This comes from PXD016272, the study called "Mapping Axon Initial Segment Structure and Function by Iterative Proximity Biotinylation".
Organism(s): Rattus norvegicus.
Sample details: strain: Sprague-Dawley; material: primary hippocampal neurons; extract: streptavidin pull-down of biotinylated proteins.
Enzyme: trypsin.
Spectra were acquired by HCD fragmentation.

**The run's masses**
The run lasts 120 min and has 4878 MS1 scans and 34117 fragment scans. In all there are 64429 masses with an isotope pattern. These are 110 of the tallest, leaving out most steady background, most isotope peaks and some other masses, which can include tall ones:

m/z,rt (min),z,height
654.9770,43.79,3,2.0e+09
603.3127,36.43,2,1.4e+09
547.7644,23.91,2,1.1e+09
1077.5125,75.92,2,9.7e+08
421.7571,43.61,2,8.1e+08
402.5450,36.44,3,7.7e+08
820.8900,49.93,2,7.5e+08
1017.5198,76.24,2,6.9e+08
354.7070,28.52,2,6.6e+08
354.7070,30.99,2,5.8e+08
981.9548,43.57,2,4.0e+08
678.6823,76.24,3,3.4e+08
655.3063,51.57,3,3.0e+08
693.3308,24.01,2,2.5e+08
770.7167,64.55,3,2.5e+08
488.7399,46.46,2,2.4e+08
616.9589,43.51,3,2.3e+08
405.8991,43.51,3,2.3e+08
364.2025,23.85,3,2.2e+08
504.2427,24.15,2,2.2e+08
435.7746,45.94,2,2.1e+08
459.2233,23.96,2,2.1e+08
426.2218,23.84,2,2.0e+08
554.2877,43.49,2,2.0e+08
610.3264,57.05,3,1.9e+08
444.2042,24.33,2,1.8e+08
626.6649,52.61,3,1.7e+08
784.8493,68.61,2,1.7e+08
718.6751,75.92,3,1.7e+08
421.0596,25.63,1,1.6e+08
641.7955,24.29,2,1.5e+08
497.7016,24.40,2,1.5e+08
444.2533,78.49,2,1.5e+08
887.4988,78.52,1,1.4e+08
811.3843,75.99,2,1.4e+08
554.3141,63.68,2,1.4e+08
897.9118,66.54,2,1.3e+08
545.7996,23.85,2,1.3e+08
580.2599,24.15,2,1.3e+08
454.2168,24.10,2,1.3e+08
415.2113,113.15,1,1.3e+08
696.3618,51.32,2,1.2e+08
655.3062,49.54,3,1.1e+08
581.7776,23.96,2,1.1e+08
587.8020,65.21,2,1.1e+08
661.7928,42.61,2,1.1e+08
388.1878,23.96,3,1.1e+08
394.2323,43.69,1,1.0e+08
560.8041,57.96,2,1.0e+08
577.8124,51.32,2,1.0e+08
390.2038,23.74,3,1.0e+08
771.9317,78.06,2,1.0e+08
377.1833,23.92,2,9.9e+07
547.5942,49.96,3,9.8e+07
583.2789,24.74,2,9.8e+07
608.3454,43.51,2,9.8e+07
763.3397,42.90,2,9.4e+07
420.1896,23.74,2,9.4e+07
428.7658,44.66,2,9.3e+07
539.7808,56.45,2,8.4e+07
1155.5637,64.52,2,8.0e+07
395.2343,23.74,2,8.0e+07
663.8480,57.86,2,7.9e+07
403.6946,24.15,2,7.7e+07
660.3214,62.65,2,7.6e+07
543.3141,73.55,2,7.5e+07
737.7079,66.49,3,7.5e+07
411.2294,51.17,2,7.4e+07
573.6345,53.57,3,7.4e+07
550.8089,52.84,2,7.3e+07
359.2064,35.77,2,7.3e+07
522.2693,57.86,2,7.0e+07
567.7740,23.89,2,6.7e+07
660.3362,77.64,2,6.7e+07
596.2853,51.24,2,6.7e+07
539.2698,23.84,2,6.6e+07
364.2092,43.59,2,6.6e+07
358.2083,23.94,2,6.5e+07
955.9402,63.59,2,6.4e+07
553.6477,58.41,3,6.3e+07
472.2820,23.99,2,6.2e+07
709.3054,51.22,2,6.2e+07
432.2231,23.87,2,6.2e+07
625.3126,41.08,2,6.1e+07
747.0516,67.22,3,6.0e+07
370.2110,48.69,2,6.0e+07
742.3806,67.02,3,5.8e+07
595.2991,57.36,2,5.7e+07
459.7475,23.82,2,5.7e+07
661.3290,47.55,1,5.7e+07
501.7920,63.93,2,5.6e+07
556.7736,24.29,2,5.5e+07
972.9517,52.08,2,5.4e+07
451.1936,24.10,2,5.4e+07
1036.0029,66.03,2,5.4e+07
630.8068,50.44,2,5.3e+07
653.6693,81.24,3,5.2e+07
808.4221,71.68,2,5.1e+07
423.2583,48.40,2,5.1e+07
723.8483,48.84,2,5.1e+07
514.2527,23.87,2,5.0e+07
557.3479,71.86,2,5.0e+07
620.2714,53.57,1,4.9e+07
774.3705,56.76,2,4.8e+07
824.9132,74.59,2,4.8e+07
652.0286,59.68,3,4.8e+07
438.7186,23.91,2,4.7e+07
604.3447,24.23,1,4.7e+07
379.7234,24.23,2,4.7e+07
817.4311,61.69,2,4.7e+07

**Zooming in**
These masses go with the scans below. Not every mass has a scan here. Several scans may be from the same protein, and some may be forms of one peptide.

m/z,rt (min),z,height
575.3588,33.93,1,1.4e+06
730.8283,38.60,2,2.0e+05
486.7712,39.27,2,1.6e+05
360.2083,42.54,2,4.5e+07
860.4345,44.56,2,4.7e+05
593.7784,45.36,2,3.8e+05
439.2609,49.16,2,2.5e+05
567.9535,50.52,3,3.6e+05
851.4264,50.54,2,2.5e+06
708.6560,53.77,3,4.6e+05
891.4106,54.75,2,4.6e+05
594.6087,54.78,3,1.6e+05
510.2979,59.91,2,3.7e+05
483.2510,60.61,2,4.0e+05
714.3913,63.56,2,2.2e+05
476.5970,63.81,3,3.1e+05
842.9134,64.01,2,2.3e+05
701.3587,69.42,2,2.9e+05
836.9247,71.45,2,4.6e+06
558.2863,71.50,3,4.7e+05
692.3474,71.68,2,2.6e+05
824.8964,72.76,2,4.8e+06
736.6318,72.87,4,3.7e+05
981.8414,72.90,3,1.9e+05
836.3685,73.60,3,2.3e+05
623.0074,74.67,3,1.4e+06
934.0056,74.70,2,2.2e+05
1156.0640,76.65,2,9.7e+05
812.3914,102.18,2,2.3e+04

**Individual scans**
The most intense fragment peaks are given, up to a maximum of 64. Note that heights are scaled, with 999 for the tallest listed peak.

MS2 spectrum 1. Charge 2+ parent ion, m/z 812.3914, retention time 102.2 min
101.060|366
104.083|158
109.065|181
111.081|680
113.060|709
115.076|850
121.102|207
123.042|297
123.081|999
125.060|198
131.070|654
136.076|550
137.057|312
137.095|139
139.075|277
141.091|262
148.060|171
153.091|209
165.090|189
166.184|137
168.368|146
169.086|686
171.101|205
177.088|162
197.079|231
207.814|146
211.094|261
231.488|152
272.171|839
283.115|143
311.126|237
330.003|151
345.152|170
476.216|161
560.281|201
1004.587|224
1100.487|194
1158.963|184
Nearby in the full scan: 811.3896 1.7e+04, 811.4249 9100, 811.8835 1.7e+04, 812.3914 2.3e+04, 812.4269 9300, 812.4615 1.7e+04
Annotation: -
Possible peptides: not identified

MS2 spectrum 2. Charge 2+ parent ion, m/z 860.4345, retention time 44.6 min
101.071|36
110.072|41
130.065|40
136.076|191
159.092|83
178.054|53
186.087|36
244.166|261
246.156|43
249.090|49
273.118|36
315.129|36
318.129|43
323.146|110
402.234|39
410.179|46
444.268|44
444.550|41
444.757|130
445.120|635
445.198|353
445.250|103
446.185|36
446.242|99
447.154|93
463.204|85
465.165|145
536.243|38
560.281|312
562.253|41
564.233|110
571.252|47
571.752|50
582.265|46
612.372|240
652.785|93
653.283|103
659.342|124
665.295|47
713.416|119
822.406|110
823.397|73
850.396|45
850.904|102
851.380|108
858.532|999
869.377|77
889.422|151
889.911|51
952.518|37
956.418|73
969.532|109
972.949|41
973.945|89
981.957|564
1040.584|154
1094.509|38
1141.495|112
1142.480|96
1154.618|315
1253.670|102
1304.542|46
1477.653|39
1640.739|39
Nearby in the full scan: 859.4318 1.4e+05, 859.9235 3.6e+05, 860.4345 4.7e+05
Annotation: 101.071: imm Q | 244.166: y2 | 318.129: b3 | 402.234: y4 | 447.154: b4-18 | 465.165: b4 | 564.233: b5 | 612.372: y6 | 713.416: y7 | 850.904: parent-17^2 | 952.518: y9-17 | 969.532: y9 | 1040.584: y10 | 1154.618: y11 | 1253.670: y12
Possible peptides: {"SETM[+15.9949]VNAQQTPLGTPK selected as M+2": 0.90}
Protein: Paralemmin-1 (Palm, Q920Q0)

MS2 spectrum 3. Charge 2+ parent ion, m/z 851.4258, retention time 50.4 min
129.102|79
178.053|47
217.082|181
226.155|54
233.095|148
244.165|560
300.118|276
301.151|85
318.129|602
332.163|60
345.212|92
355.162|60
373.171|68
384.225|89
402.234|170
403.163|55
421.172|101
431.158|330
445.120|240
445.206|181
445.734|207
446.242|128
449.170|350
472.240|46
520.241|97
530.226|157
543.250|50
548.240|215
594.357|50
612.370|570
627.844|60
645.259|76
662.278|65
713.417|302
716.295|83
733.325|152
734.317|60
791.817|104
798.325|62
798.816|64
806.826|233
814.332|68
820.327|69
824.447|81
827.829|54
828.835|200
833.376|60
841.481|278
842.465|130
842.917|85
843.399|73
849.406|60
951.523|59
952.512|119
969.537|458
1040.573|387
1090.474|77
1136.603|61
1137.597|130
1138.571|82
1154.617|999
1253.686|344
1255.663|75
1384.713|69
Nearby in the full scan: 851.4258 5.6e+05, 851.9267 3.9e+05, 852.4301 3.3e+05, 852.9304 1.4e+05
Annotation: 129.102: y1-18 | 217.082: b2 | 226.155: y2-18 | 233.095: internal TM | 244.165: y2 | 300.118: b3-18 | 318.129: b3 | 332.163: internal TMV | 345.212: y3 | 384.225: y4-18 | 402.234: y4 | 421.172: a4 | 431.158: b4-18 | 449.170: b4 | 520.241: a5 | 530.226: b5-18 | 548.240: b5 | 594.357: y6-18 | 612.370: y6 | 645.259: b6-17 | 662.278: b6 | 713.417: y7 | 716.295: b7-17 | 733.325: b7 | 824.447: y8-17 | 841.481: y8 | 842.917: parent-17^2 | 951.523: y9-18 | 952.512: y9-17 | 969.537: y9 | 1040.573: y10 | 1090.474: b10 | 1136.603: y11-18 | 1137.597: y11-17 | 1154.617: y11 | 1253.686: y12 | 1384.713: y13
Possible peptides: {"SETMVNAQQTPLGTPK": 0.99}
Protein: Paralemmin-1 (Palm, Q920Q0)

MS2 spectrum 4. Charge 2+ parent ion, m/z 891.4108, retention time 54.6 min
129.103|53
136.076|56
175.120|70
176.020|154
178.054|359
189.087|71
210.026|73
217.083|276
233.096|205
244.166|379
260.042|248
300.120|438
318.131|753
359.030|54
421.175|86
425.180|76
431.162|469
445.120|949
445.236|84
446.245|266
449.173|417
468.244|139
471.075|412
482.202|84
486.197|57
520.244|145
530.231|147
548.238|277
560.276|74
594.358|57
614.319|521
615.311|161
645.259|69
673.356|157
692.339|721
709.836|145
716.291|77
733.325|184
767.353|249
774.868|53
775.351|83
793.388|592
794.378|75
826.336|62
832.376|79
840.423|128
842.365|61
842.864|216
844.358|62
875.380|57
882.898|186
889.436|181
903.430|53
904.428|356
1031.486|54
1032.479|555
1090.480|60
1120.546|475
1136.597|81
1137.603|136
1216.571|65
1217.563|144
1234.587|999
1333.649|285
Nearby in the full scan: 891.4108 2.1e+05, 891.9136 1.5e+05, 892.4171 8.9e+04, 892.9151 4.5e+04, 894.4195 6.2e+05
Against scan 3, the neutral mass is about 79.97 Da heavier. Shared peaks include that scan's b2, b3, b4, b5, b7, b10 and y2. Shifted by that mass: scan 3's y3 to 425.180, y4 to 482.202, y6 to 692.339, y7 to 793.388, y10 to 1120.546.
Annotation: 129.103: y1-18 | 189.087: a2 | 217.083: b2 | 233.096: internal TM | 244.166: y2 | 300.120: b3-18 | 318.131: b3 | 421.175: a4 | 425.180: y3 | 431.162: b4-18 | 449.173: b4 | 482.202: y4 | 520.244: a5 | 530.231: b5-18 | 548.238: b5 | 594.358: y6-98 | 645.259: b6-17 | 692.339: y6 | 716.291: b7-17 | 733.325: b7 | 774.868: y14-17^2 | 793.388: y7 | 844.358: b8-17 | 882.898: parent-17^2 | 903.430: y8-18 | 904.428: y8-17 | 1031.486: y9-18 | 1032.479: y9-17 | 1090.480: b10 | 1120.546: y10 | 1136.597: y11-98 | 1216.571: y11-18 | 1217.563: y11-17 | 1234.587: y11 | 1333.649: y12
Possible peptides: {"SETMVNAQQTPLGT[+79.9663]PK": 0.98}
Protein: Paralemmin-1 (Palm, Q920Q0)

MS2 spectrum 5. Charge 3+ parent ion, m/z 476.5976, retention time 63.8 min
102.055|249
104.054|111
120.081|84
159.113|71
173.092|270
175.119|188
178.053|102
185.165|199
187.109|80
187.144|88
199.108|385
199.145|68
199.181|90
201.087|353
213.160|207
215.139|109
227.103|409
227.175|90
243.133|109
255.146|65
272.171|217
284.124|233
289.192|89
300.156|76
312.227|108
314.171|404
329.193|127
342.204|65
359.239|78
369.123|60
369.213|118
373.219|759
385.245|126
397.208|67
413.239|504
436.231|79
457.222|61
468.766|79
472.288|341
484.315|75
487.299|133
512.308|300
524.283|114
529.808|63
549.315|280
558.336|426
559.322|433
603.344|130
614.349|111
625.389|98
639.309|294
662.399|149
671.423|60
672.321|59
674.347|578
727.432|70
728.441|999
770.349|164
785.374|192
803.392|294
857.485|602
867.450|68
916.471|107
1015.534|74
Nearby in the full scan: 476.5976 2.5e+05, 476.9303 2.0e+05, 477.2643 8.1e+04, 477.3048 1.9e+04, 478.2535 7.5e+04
Annotation: 102.055: imm E | 159.113: internal SV-28 | 173.092: a2 | 175.119: y1 | 185.165: internal LV-28 | 187.109: internal SV | 199.108: internal TP | 199.145: internal VV | 201.087: b2 | 213.160: internal LV | 215.139: internal EL-28 | 243.133: internal EL | 255.146: y2-17 | 272.171: y2 | 312.227: internal LVV | 314.171: b3 | 342.204: internal ELV | 373.219: y3 | 385.245: a4 | 413.239: b4 | 472.288: y4 | 484.315: a5 | 512.308: b5 | 559.322: y5 | 614.349: y11^2 | 625.389: b6 | 674.347: y6 | 785.374: y7-18 | 803.392: y7 | 916.471: y8 | 1015.534: y9
Possible peptides: {"AELVVIEDSVTPR": 0.99}
Protein: Paralemmin-1 (Palm, Q920Q0)

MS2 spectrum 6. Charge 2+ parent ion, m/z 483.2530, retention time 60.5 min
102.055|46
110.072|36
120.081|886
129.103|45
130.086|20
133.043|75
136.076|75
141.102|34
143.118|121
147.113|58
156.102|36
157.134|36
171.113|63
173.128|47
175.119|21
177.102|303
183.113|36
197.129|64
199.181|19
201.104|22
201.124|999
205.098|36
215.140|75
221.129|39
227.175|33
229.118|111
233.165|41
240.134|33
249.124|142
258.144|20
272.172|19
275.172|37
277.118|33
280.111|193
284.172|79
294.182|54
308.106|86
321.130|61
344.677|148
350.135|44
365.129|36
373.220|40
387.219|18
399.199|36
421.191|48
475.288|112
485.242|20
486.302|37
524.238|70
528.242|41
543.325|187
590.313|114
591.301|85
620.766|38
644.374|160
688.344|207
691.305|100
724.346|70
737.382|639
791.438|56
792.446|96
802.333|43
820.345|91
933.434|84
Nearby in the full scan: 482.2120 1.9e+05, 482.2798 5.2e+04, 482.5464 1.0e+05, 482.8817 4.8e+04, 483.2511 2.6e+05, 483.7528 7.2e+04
Annotation: 120.081: imm F | 129.103: y1-18 | 130.086: y1-17 | 147.113: y1 | 201.124: a2 | 229.118: b2 | 258.144: y2-17 | 275.172: y2 | 350.135: internal FDS | 475.288: y4 | 590.313: y5 | 737.382: y6
Possible peptides: {"DIFDSLQK": 0.98}
Protein: Exopolyphosphatase PRUNE1 (Prune1, Q6AYG3)
Further peaks fit a co-eluting peptide: GFC[+57.0215]FLEYEDHK (3+, m/z 482.21): 205.098: b2 | 284.172: y2 | 365.129: b3 | 399.199: y3 | 528.242: y4 | 691.305: y5 | 820.345: y6 | 933.434: y7

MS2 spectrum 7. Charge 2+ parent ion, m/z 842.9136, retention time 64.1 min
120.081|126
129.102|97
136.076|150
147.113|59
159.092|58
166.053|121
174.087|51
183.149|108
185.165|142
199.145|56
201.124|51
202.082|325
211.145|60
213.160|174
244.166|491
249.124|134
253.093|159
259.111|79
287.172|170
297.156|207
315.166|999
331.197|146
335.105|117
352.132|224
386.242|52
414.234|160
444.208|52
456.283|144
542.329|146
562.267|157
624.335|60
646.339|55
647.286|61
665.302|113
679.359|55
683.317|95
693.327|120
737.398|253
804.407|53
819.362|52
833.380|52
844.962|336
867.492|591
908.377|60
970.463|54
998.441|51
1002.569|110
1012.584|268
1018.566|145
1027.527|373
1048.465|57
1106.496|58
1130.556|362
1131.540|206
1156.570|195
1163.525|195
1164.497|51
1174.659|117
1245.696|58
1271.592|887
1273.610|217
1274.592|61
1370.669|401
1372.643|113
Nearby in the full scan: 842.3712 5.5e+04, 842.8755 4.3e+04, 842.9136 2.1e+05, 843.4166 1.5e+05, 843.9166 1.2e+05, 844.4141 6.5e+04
Annotation: 129.102: y1-18 | 147.113: y1 | 174.087: a2 | 183.149: internal PL-28 | 185.165: internal LV-28 | 201.124: internal SL | 202.082: b2 | 211.145: internal PL | 213.160: internal LV | 244.166: y2 | 287.172: a3 | 297.156: b3-18 | 315.166: b3 | 386.242: a4 | 414.234: b4 | 542.329: y5 | 624.335: internal PLDQGL | 867.492: y8 | 1027.527: y9 | 1156.570: y10 | 1271.592: y11 | 1370.669: y12
Possible peptides: {"NSLVDEC[+57.0215]PLDQGLPK": 0.99}
Protein: Exopolyphosphatase PRUNE1 (Prune1, Q6AYG3)

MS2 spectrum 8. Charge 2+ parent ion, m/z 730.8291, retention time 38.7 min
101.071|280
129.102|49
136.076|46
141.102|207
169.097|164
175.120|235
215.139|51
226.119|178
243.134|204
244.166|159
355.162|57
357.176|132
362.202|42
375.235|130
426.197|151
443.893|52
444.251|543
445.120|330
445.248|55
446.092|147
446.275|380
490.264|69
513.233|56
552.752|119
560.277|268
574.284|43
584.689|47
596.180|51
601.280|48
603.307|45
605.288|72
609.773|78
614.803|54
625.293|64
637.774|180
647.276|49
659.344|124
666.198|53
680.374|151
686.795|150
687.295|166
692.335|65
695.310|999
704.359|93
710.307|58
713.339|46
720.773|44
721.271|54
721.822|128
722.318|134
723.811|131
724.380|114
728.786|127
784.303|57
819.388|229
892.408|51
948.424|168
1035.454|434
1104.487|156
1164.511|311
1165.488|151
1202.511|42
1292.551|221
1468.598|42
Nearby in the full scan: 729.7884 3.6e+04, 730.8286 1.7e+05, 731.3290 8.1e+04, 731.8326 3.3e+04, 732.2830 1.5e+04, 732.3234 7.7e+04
Annotation: 101.071: imm Q | 141.102: a2 | 169.097: b2 | 175.120: y1 | 226.119: internal PQ | 355.162: internal PQE | 375.235: y3 | 426.197: b4 | 490.264: y4 | 513.233: b5 | 605.288: y5 | 637.774: y11-18^2 | 686.795: y12-17^2 | 687.295: y12-17^2+i | 695.310: y12^2 | 704.359: y6 | 721.822: parent-18^2 | 722.318: parent-17^2 | 819.388: y7 | 948.424: y8 | 1035.454: y9 | 1164.511: y10 | 1292.551: y11
Possible peptides: {"APQESEDVDDVTR": 0.99}
Protein: RNA-binding motif protein, X-linked 2 (Rbmx2, B0BN49)

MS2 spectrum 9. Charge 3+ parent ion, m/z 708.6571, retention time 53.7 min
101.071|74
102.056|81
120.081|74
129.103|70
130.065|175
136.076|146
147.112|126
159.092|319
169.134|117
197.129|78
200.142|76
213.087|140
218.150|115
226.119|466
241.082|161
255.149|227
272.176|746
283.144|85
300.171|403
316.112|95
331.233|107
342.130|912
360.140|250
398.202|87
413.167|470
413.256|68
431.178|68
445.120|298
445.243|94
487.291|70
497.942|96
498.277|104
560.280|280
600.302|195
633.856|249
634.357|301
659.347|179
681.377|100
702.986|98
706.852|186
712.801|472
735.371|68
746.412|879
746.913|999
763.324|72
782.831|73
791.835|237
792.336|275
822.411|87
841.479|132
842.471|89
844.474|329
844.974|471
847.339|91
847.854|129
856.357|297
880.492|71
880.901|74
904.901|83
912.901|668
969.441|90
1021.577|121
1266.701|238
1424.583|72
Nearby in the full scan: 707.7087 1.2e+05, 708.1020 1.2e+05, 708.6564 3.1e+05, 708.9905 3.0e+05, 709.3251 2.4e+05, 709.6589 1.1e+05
Annotation: 102.056: imm E | 129.103: y1-18 | 147.112: y1 | 159.092: imm W | 272.176: a2 | 283.144: y4^2 | 300.171: b2 | 413.256: b3 | 702.986: parent-17^3 | 712.801: y13^2 | 763.324: y14^2 | 782.831: y15-18^2 | 791.835: y15^2 | 792.336: y15^2+i | 847.854: y16-17^2 | 856.357: y16^2 | 880.901: y17-64^2 | 912.901: y17^2 | 969.441: y18^2 | 1424.583: y13
Possible peptides: {"WLLEGTPSSASEGDEDM[+15.9949]RK": 0.90}
Protein: Paralemmin-1 (Palm, Q920Q0)

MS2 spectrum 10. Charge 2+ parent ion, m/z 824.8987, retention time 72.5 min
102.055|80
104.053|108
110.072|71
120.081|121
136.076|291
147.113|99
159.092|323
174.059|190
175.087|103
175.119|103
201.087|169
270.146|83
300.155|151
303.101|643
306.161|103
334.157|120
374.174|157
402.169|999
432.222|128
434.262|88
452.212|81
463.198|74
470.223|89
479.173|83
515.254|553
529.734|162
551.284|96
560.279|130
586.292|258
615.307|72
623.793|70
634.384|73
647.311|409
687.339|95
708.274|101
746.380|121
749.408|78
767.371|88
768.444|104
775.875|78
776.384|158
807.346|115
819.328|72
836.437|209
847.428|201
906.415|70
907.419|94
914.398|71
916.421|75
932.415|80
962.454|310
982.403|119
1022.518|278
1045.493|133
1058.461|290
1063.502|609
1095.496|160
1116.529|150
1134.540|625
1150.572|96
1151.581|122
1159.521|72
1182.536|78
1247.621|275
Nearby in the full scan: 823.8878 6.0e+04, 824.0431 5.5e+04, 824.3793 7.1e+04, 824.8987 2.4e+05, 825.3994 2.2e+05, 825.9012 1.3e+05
Annotation: 102.055: imm E | 104.053: imm M | 174.059: b1 | 175.119: y1 | 303.101: b2 | 374.174: a3 | 402.169: b3 | 432.222: y3 | 515.254: b4 | 560.279: y4 | 586.292: b5 | 615.307: y11-18^2 | 647.311: y5 | 687.339: b6 | 746.380: y6 | 847.428: y7 | 962.454: y8 | 1045.493: y9-18 | 1063.502: y9 | 1116.529: y10-18 | 1134.540: y10 | 1247.621: y11
Possible peptides: {"[+42.0106]-MEVLATDTVSQQER": 0.99}
Protein: Paralemmin-1 (Palm, Q920Q0)

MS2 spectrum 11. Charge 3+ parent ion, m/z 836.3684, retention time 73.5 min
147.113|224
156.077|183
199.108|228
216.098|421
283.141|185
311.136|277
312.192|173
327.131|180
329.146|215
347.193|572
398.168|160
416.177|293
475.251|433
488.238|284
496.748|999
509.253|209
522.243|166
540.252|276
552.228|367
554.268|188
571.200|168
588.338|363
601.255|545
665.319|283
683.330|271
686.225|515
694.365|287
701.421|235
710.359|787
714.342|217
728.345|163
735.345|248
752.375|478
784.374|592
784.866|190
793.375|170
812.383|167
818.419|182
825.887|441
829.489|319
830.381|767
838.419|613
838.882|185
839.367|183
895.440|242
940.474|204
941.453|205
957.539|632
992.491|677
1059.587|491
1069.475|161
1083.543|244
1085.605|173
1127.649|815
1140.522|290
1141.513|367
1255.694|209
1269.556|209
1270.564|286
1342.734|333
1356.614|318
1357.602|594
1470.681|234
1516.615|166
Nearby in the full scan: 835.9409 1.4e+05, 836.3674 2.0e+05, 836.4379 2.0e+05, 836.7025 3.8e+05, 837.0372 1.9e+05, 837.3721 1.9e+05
Annotation: 156.077: y1 | 199.108: a2 | 283.141: internal PGQ | 312.192: a3 | 327.131: internal PND | 398.168: internal DPGQ | 488.238: y9-17^2 | 496.748: y9^2 | 522.243: y4-18 | 540.252: y4 | 552.228: b5-18 | 554.268: y10^2 | 571.200: internal PNDED | 665.319: b6-18 | 683.330: b6 | 686.225: internal PNDEDD | 710.359: y6 | 812.383: b7-18 | 838.419: y7 | 839.367: y15^2 | 895.440: y8 | 992.491: y9
Possible peptides: {"EPLDDLFPNDEDDPGQGIQQQH": 0.90}
Protein: Kinesin light chain 1 (Klc1, P37285)

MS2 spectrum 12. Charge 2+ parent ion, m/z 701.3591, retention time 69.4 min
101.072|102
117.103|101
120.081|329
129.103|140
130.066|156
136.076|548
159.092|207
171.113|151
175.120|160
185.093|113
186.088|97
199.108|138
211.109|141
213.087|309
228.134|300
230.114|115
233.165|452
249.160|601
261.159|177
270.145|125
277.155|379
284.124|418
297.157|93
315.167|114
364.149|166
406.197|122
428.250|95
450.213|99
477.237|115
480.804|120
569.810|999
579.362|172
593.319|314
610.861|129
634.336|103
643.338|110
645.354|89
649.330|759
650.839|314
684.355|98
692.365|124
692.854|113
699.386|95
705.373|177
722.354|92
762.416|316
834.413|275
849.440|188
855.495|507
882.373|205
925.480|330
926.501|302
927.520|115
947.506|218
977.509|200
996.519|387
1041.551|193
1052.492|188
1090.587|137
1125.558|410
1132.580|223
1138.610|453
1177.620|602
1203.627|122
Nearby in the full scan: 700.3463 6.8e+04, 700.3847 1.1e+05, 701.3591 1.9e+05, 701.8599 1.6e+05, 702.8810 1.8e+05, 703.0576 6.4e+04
Annotation: 101.072: imm Q | 171.113: a2 | 175.120: y1 | 199.108: b2 | 270.145: b3 | 450.213: y4 | 634.336: y6 | 650.839: y13^2 | 692.365: parent-18^2 | 692.854: parent-17^2 | 705.373: y7 | 834.413: y8 | 947.506: y9 | 1132.580: y11 | 1203.627: y12
Possible peptides: {"TPAGQLEAALGMSR": 0.98}
Protein: Exopolyphosphatase PRUNE1 (Prune1, Q6AYG3)
Further peaks fit a co-eluting peptide: LYEAYLPETFR (2+, m/z 701.36): 277.155: b2 | 406.197: b3 | 477.237: b4 | 649.330: y5 | 762.416: y6 | 925.480: y7 | 996.519: y8 | 1125.558: y9

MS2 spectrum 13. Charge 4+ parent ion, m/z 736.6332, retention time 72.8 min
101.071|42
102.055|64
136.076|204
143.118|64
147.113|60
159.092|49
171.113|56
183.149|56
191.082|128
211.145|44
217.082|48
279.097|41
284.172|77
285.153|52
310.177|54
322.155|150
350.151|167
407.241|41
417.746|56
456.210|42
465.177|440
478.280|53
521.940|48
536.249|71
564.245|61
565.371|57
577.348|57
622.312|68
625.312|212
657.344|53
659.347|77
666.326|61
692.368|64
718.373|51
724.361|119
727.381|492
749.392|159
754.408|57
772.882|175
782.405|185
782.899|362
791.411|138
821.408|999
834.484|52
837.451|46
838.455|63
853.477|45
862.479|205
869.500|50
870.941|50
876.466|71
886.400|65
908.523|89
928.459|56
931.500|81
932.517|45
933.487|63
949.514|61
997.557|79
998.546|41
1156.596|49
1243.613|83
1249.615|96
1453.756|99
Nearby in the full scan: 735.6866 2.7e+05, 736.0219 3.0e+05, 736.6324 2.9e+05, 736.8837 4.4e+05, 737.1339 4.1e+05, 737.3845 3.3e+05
Annotation: 101.071: imm Q | 102.055: imm E | 143.118: a2 | 147.113: y1 | 171.113: b2 | 183.149: internal PL-28 | 211.145: internal PL | 217.082: internal SE | 284.172: y2 | 407.241: b4 | 478.280: b5 | 577.348: b6 | 622.312: y11^2 | 625.312: b13^2 | 692.368: b7 | 718.373: y13-18^2 | 727.381: y13^2 | 749.392: b8 | 754.408: y6 | 782.405: y14-18^2 | 782.899: y14-17^2 | 791.411: y14^2 | 834.484: a9 | 853.477: y7 | 862.479: b9 | 876.466: y16^2 | 931.500: b10-18 | 933.487: y17^2 | 949.514: b10 | 1156.596: y10 | 1243.613: y11 | 1249.615: b13 | 1453.756: y13
Possible peptides: {"AVVHAVDGLSENGIQPLSSSEVDELIHK": 0.99}
Protein: a variant or close relative of Paralemmin-1 (Palm, Q920Q0)

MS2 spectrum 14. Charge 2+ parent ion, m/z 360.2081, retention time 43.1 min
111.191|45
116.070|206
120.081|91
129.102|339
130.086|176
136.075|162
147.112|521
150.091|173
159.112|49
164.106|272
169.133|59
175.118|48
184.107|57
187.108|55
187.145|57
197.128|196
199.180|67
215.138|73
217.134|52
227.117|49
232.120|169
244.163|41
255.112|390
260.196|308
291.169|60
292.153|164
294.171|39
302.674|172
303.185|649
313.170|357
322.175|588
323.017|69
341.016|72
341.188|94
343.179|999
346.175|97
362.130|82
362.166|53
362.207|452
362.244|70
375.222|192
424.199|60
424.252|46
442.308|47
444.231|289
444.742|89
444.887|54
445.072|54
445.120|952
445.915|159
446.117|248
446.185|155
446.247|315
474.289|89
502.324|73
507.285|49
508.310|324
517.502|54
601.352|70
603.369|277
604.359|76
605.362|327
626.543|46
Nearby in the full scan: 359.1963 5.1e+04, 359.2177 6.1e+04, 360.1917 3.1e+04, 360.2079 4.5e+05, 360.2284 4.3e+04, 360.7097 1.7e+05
Annotation: -
Possible peptides: no peptide assigned

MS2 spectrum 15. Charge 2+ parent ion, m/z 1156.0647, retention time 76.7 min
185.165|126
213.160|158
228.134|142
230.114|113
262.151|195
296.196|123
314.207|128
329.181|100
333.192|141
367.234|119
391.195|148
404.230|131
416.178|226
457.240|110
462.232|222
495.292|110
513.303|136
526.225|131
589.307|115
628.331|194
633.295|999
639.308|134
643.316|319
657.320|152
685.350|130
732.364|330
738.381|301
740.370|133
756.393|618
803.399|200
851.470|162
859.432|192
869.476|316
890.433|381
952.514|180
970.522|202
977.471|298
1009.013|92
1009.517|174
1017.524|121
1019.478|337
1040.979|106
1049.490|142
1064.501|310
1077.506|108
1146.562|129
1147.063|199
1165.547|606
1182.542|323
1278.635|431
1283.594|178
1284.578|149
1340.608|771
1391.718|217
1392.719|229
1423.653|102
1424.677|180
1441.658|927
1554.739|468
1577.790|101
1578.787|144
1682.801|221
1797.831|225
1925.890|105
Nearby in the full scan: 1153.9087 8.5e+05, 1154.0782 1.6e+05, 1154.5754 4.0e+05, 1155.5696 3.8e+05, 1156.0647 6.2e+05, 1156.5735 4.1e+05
Annotation: -
Possible peptides: none found

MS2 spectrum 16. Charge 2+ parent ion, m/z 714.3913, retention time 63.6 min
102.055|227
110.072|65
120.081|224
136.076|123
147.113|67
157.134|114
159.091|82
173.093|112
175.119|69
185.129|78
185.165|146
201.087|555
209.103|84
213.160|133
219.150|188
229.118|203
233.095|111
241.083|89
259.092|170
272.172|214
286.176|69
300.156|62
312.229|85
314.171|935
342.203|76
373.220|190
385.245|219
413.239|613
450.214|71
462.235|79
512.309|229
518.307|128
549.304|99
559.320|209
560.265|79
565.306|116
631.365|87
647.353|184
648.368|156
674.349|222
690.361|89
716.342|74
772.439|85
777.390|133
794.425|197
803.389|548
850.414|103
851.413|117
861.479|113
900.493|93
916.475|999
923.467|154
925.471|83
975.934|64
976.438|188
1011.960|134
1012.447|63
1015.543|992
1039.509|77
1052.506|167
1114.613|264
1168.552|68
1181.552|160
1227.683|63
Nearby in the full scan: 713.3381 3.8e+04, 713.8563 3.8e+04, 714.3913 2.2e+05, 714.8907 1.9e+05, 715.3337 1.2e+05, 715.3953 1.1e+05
The same neutral mass as scan 5, in a different charge state and at about the same time. Recurring here: scan 5's y1, y2, y3, y5, y6, y7, y8 and y9.
Annotation: 102.055: imm E | 173.093: a2 | 175.119: y1 | 185.165: internal LV-28 | 201.087: b2 | 213.160: internal LV | 272.172: y2 | 286.176: a3 | 312.229: internal LVV | 314.171: b3 | 342.203: internal ELV | 373.220: y3 | 385.245: a4 | 413.239: b4 | 512.309: b5 | 559.320: y5 | 674.349: y6 | 803.389: y7 | 916.475: y8 | 1015.543: y9 | 1114.613: y10
Possible peptides: {"AELVVIEDSVTPR": 0.99}
Protein: Paralemmin-1 (Palm, Q920Q0)
Further peaks fit a co-eluting peptide: HAPLVEFEEEEV (2+, m/z 714.34): 209.103: b2 | 518.307: b5 | 647.353: b6 | 794.425: b7 | 923.467: b8 | 1052.506: b9 | 1181.552: b10

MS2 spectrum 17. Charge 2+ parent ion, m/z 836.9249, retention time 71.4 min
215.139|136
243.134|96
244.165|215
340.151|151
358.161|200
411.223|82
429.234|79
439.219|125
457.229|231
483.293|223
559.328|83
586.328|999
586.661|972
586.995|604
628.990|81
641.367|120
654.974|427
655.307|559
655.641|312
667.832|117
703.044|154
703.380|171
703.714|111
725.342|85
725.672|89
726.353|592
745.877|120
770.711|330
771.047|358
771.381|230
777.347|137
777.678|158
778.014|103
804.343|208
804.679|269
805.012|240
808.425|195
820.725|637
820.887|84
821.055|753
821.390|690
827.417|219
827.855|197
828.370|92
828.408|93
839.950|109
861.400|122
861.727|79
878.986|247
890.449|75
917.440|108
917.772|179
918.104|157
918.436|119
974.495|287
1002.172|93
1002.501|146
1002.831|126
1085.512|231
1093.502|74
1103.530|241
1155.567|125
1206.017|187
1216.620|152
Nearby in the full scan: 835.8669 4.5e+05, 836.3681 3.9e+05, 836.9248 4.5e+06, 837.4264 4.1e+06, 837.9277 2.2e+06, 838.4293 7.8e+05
Annotation: 215.139: a2 | 243.134: b2 | 244.165: y2 | 340.151: b3-18 | 358.161: b3 | 429.234: a4 | 439.219: b4-18 | 457.229: b4 | 483.293: y5 | 641.367: y7 | 828.408: parent-17^2 | 974.495: y10 | 1103.530: y11 | 1216.620: y12
Possible peptides: {"EIDVLEFGESAPAAPK": 0.99}
Protein: Paralemmin-1 (Palm, Q920Q0)

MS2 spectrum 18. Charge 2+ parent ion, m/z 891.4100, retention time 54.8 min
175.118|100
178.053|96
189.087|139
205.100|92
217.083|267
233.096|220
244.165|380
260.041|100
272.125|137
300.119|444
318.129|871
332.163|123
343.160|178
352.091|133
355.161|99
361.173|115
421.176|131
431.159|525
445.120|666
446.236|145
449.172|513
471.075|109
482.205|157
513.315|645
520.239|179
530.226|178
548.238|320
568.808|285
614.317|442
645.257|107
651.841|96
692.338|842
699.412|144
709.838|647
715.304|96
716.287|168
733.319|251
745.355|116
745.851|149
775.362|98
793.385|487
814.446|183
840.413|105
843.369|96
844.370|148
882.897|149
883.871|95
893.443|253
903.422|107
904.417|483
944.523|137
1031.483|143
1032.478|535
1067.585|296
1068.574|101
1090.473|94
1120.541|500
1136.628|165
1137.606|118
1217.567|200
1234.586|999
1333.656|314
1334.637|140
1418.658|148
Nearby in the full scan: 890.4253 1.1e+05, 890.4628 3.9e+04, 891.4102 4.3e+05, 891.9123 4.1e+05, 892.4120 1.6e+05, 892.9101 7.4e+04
Same precursor as scan 4 and at about the same time. Shared peaks include that scan's b10, y2, y4, y6, y7, y10, y11 and y12.
Annotation: 189.087: a2 | 205.100: internal TM-28 | 217.083: b2 | 233.096: internal TM | 244.165: y2 | 300.119: b3-18 | 318.129: b3 | 332.163: internal TMV | 421.176: a4 | 431.159: b4-18 | 449.172: b4 | 482.205: y4 | 530.226: b5-18 | 548.238: b5 | 568.808: y11-98^2 | 645.257: b6-17 | 692.338: y6 | 715.304: b7-18 | 716.287: b7-17 | 733.319: b7 | 793.385: y7 | 843.369: b8-18 | 882.897: parent-17^2 | 904.417: y8-17 | 1031.483: y9-18 | 1032.478: y9-17 | 1090.473: b10 | 1120.541: y10 | 1217.567: y11-17 | 1234.586: y11 | 1333.656: y12
Possible peptides: {"SETMVNAQQTPLGT[+79.9663]PK": 0.95}
Protein: Paralemmin-1 (Palm, Q920Q0)

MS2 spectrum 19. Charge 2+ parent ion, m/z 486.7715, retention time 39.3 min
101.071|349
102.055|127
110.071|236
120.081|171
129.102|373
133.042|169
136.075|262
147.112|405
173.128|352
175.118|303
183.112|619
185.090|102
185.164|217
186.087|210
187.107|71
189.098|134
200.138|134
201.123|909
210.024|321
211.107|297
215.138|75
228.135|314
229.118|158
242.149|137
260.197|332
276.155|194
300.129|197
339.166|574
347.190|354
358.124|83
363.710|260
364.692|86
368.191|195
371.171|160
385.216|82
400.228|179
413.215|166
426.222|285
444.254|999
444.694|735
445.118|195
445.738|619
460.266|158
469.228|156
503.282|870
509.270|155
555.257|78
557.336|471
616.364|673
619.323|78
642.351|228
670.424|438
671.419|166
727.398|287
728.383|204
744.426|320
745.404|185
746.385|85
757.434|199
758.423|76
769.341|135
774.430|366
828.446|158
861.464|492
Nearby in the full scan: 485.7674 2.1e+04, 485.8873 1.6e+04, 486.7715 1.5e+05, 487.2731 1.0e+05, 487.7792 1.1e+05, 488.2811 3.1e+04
Annotation: 101.071: imm Q | 102.055: a1 | 129.102: y1-18 | 147.112: y1 | 201.123: a2 | 211.107: b2-18 | 228.135: internal GVA | 229.118: b2 | 276.155: y2 | 339.166: b3-18 | 347.190: y3 | 363.710: y7-18^2 | 503.282: y5 | 509.270: b5-18 | 616.364: y6 | 727.398: y7-17 | 744.426: y7
Possible peptides: {"EVQLGVAEK": 0.99}
Protein: RNA-binding motif protein, X-linked 2 (Rbmx2, B0BN49)

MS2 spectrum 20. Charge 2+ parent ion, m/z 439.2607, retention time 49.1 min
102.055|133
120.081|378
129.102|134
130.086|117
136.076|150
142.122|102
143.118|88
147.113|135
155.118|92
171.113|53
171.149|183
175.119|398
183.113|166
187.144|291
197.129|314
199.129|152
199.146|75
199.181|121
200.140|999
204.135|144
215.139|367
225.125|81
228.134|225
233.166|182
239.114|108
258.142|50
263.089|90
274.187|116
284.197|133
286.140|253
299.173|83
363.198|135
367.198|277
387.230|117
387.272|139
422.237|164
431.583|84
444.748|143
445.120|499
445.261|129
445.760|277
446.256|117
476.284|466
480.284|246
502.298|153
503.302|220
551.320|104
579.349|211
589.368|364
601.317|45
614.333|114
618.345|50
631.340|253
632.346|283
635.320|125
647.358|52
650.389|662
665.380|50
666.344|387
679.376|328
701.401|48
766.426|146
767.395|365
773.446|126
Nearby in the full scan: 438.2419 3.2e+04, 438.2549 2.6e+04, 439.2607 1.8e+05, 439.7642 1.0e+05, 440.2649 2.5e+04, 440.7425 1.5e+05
Annotation: 129.102: y1-18 | 130.086: y1-17 | 136.076: imm Y | 147.113: y1 | 200.140: a2 | 204.135: y2 | 228.134: b2 | 284.197: internal LAV | 299.173: b3 | 367.198: y3 | 480.284: y4 | 579.349: y5 | 650.389: y6
Possible peptides: {"NLAVLYGK": 0.99}
Protein: Kinesin light chain 1 (Klc1, P37285) (or a close relative)

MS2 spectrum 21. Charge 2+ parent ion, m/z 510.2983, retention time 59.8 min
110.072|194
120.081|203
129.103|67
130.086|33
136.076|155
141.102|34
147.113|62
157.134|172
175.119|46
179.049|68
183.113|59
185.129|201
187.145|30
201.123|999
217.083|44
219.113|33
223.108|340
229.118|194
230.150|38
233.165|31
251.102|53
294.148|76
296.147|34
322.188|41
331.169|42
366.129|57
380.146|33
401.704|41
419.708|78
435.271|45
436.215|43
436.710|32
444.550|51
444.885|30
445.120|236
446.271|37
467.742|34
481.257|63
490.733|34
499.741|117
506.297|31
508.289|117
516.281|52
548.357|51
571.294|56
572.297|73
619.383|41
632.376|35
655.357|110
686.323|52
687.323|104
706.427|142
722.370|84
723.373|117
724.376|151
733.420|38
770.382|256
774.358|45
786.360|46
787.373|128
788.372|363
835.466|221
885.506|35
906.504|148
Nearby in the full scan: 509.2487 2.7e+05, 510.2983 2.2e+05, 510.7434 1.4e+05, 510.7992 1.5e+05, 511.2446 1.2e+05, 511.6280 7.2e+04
Annotation: 120.081: imm F | 157.134: a2 | 175.119: y1 | 185.129: b2 | 322.188: y2 | 435.271: y3 | 548.357: y4 | 706.427: y6 | 835.466: y7 | 906.504: y8
Possible peptides: {"IAESALIFR": 0.99}
Protein: Exopolyphosphatase PRUNE1 (Prune1, Q6AYG3)

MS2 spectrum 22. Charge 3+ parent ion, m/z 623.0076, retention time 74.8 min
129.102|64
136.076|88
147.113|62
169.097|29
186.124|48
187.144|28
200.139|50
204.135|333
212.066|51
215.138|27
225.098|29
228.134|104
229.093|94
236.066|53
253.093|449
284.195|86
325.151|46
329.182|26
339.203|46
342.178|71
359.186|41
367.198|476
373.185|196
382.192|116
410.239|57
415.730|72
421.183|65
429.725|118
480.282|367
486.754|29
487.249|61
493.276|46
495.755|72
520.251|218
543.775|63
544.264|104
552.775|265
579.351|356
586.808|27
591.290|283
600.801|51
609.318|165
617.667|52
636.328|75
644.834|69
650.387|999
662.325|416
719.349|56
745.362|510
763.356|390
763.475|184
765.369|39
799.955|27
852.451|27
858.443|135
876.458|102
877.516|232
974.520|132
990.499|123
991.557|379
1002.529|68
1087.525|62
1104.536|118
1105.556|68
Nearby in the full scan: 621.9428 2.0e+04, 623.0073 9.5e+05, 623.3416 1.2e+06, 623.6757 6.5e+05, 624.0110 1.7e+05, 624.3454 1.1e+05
Against scan 20, this peptide measures about 989.49 Da heavier. The peaks in common include scan 20's y1, y2, y3, y4, y5 and y6.
Annotation: 129.102: y1-18 | 136.076: imm Y | 147.113: y1 | 169.097: internal PA | 186.124: y2-18 | 187.144: internal TL-28 | 200.139: internal LN-28 | 204.135: y2 | 215.138: internal TL | 225.098: a2 | 228.134: internal LN | 229.093: internal NN | 253.093: b2 | 284.195: internal LAV | 329.182: internal TLN | 339.203: internal PAVA | 342.178: internal LNN | 367.198: y3 | 373.185: b8-18^2 | 382.192: b8^2 | 410.239: internal PAVAA | 421.183: b4 | 429.725: b9-18^2 | 480.282: y4 | 486.754: b10-18^2 | 495.755: b10^2 | 520.251: b5 | 543.775: b11-18^2 | 544.264: b11-17^2 | 552.775: b11^2 | 579.351: y5 | 591.290: b6 | 600.801: b12-17^2 | 609.318: b12^2 | 636.328: b13-17^2 | 644.834: b13^2 | 650.387: y6 | 662.325: b7 | 745.362: b8-18 | 763.475: y7 | 858.443: b9-18 | 876.458: b9 | 877.516: y8 | 990.499: b10 | 991.557: y9 | 1087.525: b11-17 | 1104.536: b11
Possible peptides: {"DHPAVAATLNNLAVLYGK": 0.99}
Protein: Kinesin light chain 1 (Klc1, P37285) (or a close relative)

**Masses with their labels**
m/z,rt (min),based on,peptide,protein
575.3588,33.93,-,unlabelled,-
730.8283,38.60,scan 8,APQESEDVDDVTR,Rbmx2
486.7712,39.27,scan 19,EVQLGVAEK,Rbmx2
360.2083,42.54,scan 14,unlabelled,-
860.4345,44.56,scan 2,SETM[+15.9949]VNAQQTPLGTPK selected as M+2,Palm
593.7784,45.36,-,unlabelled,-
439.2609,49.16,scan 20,NLAVLYGK,Klc1 (or a close relative)
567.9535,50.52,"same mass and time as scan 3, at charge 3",SETMVNAQQTPLGTPK,Palm
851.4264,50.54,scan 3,SETMVNAQQTPLGTPK,Palm
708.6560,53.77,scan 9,WLLEGTPSSASEGDEDM[+15.9949]RK,Palm
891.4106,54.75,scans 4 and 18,SETMVNAQQTPLGT[+79.9663]PK,Palm
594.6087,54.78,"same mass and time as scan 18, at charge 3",SETMVNAQQTPLGT[+79.9663]PK,Palm
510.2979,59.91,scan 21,IAESALIFR,Prune1
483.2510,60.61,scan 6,DIFDSLQK,Prune1
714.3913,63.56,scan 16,AELVVIEDSVTPR,Palm
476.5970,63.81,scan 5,AELVVIEDSVTPR,Palm
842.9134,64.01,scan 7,NSLVDEC[+57.0215]PLDQGLPK,Prune1
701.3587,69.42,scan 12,TPAGQLEAALGMSR,Prune1
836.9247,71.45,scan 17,EIDVLEFGESAPAAPK,Palm
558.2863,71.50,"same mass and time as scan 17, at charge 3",EIDVLEFGESAPAAPK,Palm
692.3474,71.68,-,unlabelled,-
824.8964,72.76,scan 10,[+42.0106]-MEVLATDTVSQQER,Palm
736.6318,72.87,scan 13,AVVHAVDGLSENGIQPLSSSEVDELIHK,a variant or close relative of Palm
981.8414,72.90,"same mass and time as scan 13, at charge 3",AVVHAVDGLSENGIQPLSSSEVDELIHK,a variant or close relative of Palm
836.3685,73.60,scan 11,EPLDDLFPNDEDDPGQGIQQQH,Klc1
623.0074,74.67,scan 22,DHPAVAATLNNLAVLYGK,Klc1 (or a close relative)
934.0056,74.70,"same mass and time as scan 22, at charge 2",DHPAVAATLNNLAVLYGK,Klc1 (or a close relative)
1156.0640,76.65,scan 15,unlabelled,-
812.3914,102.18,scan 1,unlabelled,-

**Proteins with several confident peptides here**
- Scans 2, 3, 4, 5, 9, 10, 13, 16, 17 and 18: 6 peptides of Paralemmin-1 (Palm, Q920Q0) or of its close relatives.
- Scans 6, 7, 12 and 21: 4 peptides of Exopolyphosphatase PRUNE1 (Prune1, Q6AYG3). These scans cover residues 78-86, 213-220, 368-381 and 414-428 of its 454 residues.
- Scans 8 and 19: 2 peptides of RNA-binding motif protein, X-linked 2 (Rbmx2, B0BN49). These scans cover residues 17-25 and 117-129 of its 328 residues.
- Scans 11, 20 and 22: 3 peptides of Kinesin light chain 1 (Klc1, P37285). These scans cover residues 174-195 and 292-309 of its 560 residues. 2 of the peptides could also come from a close relative.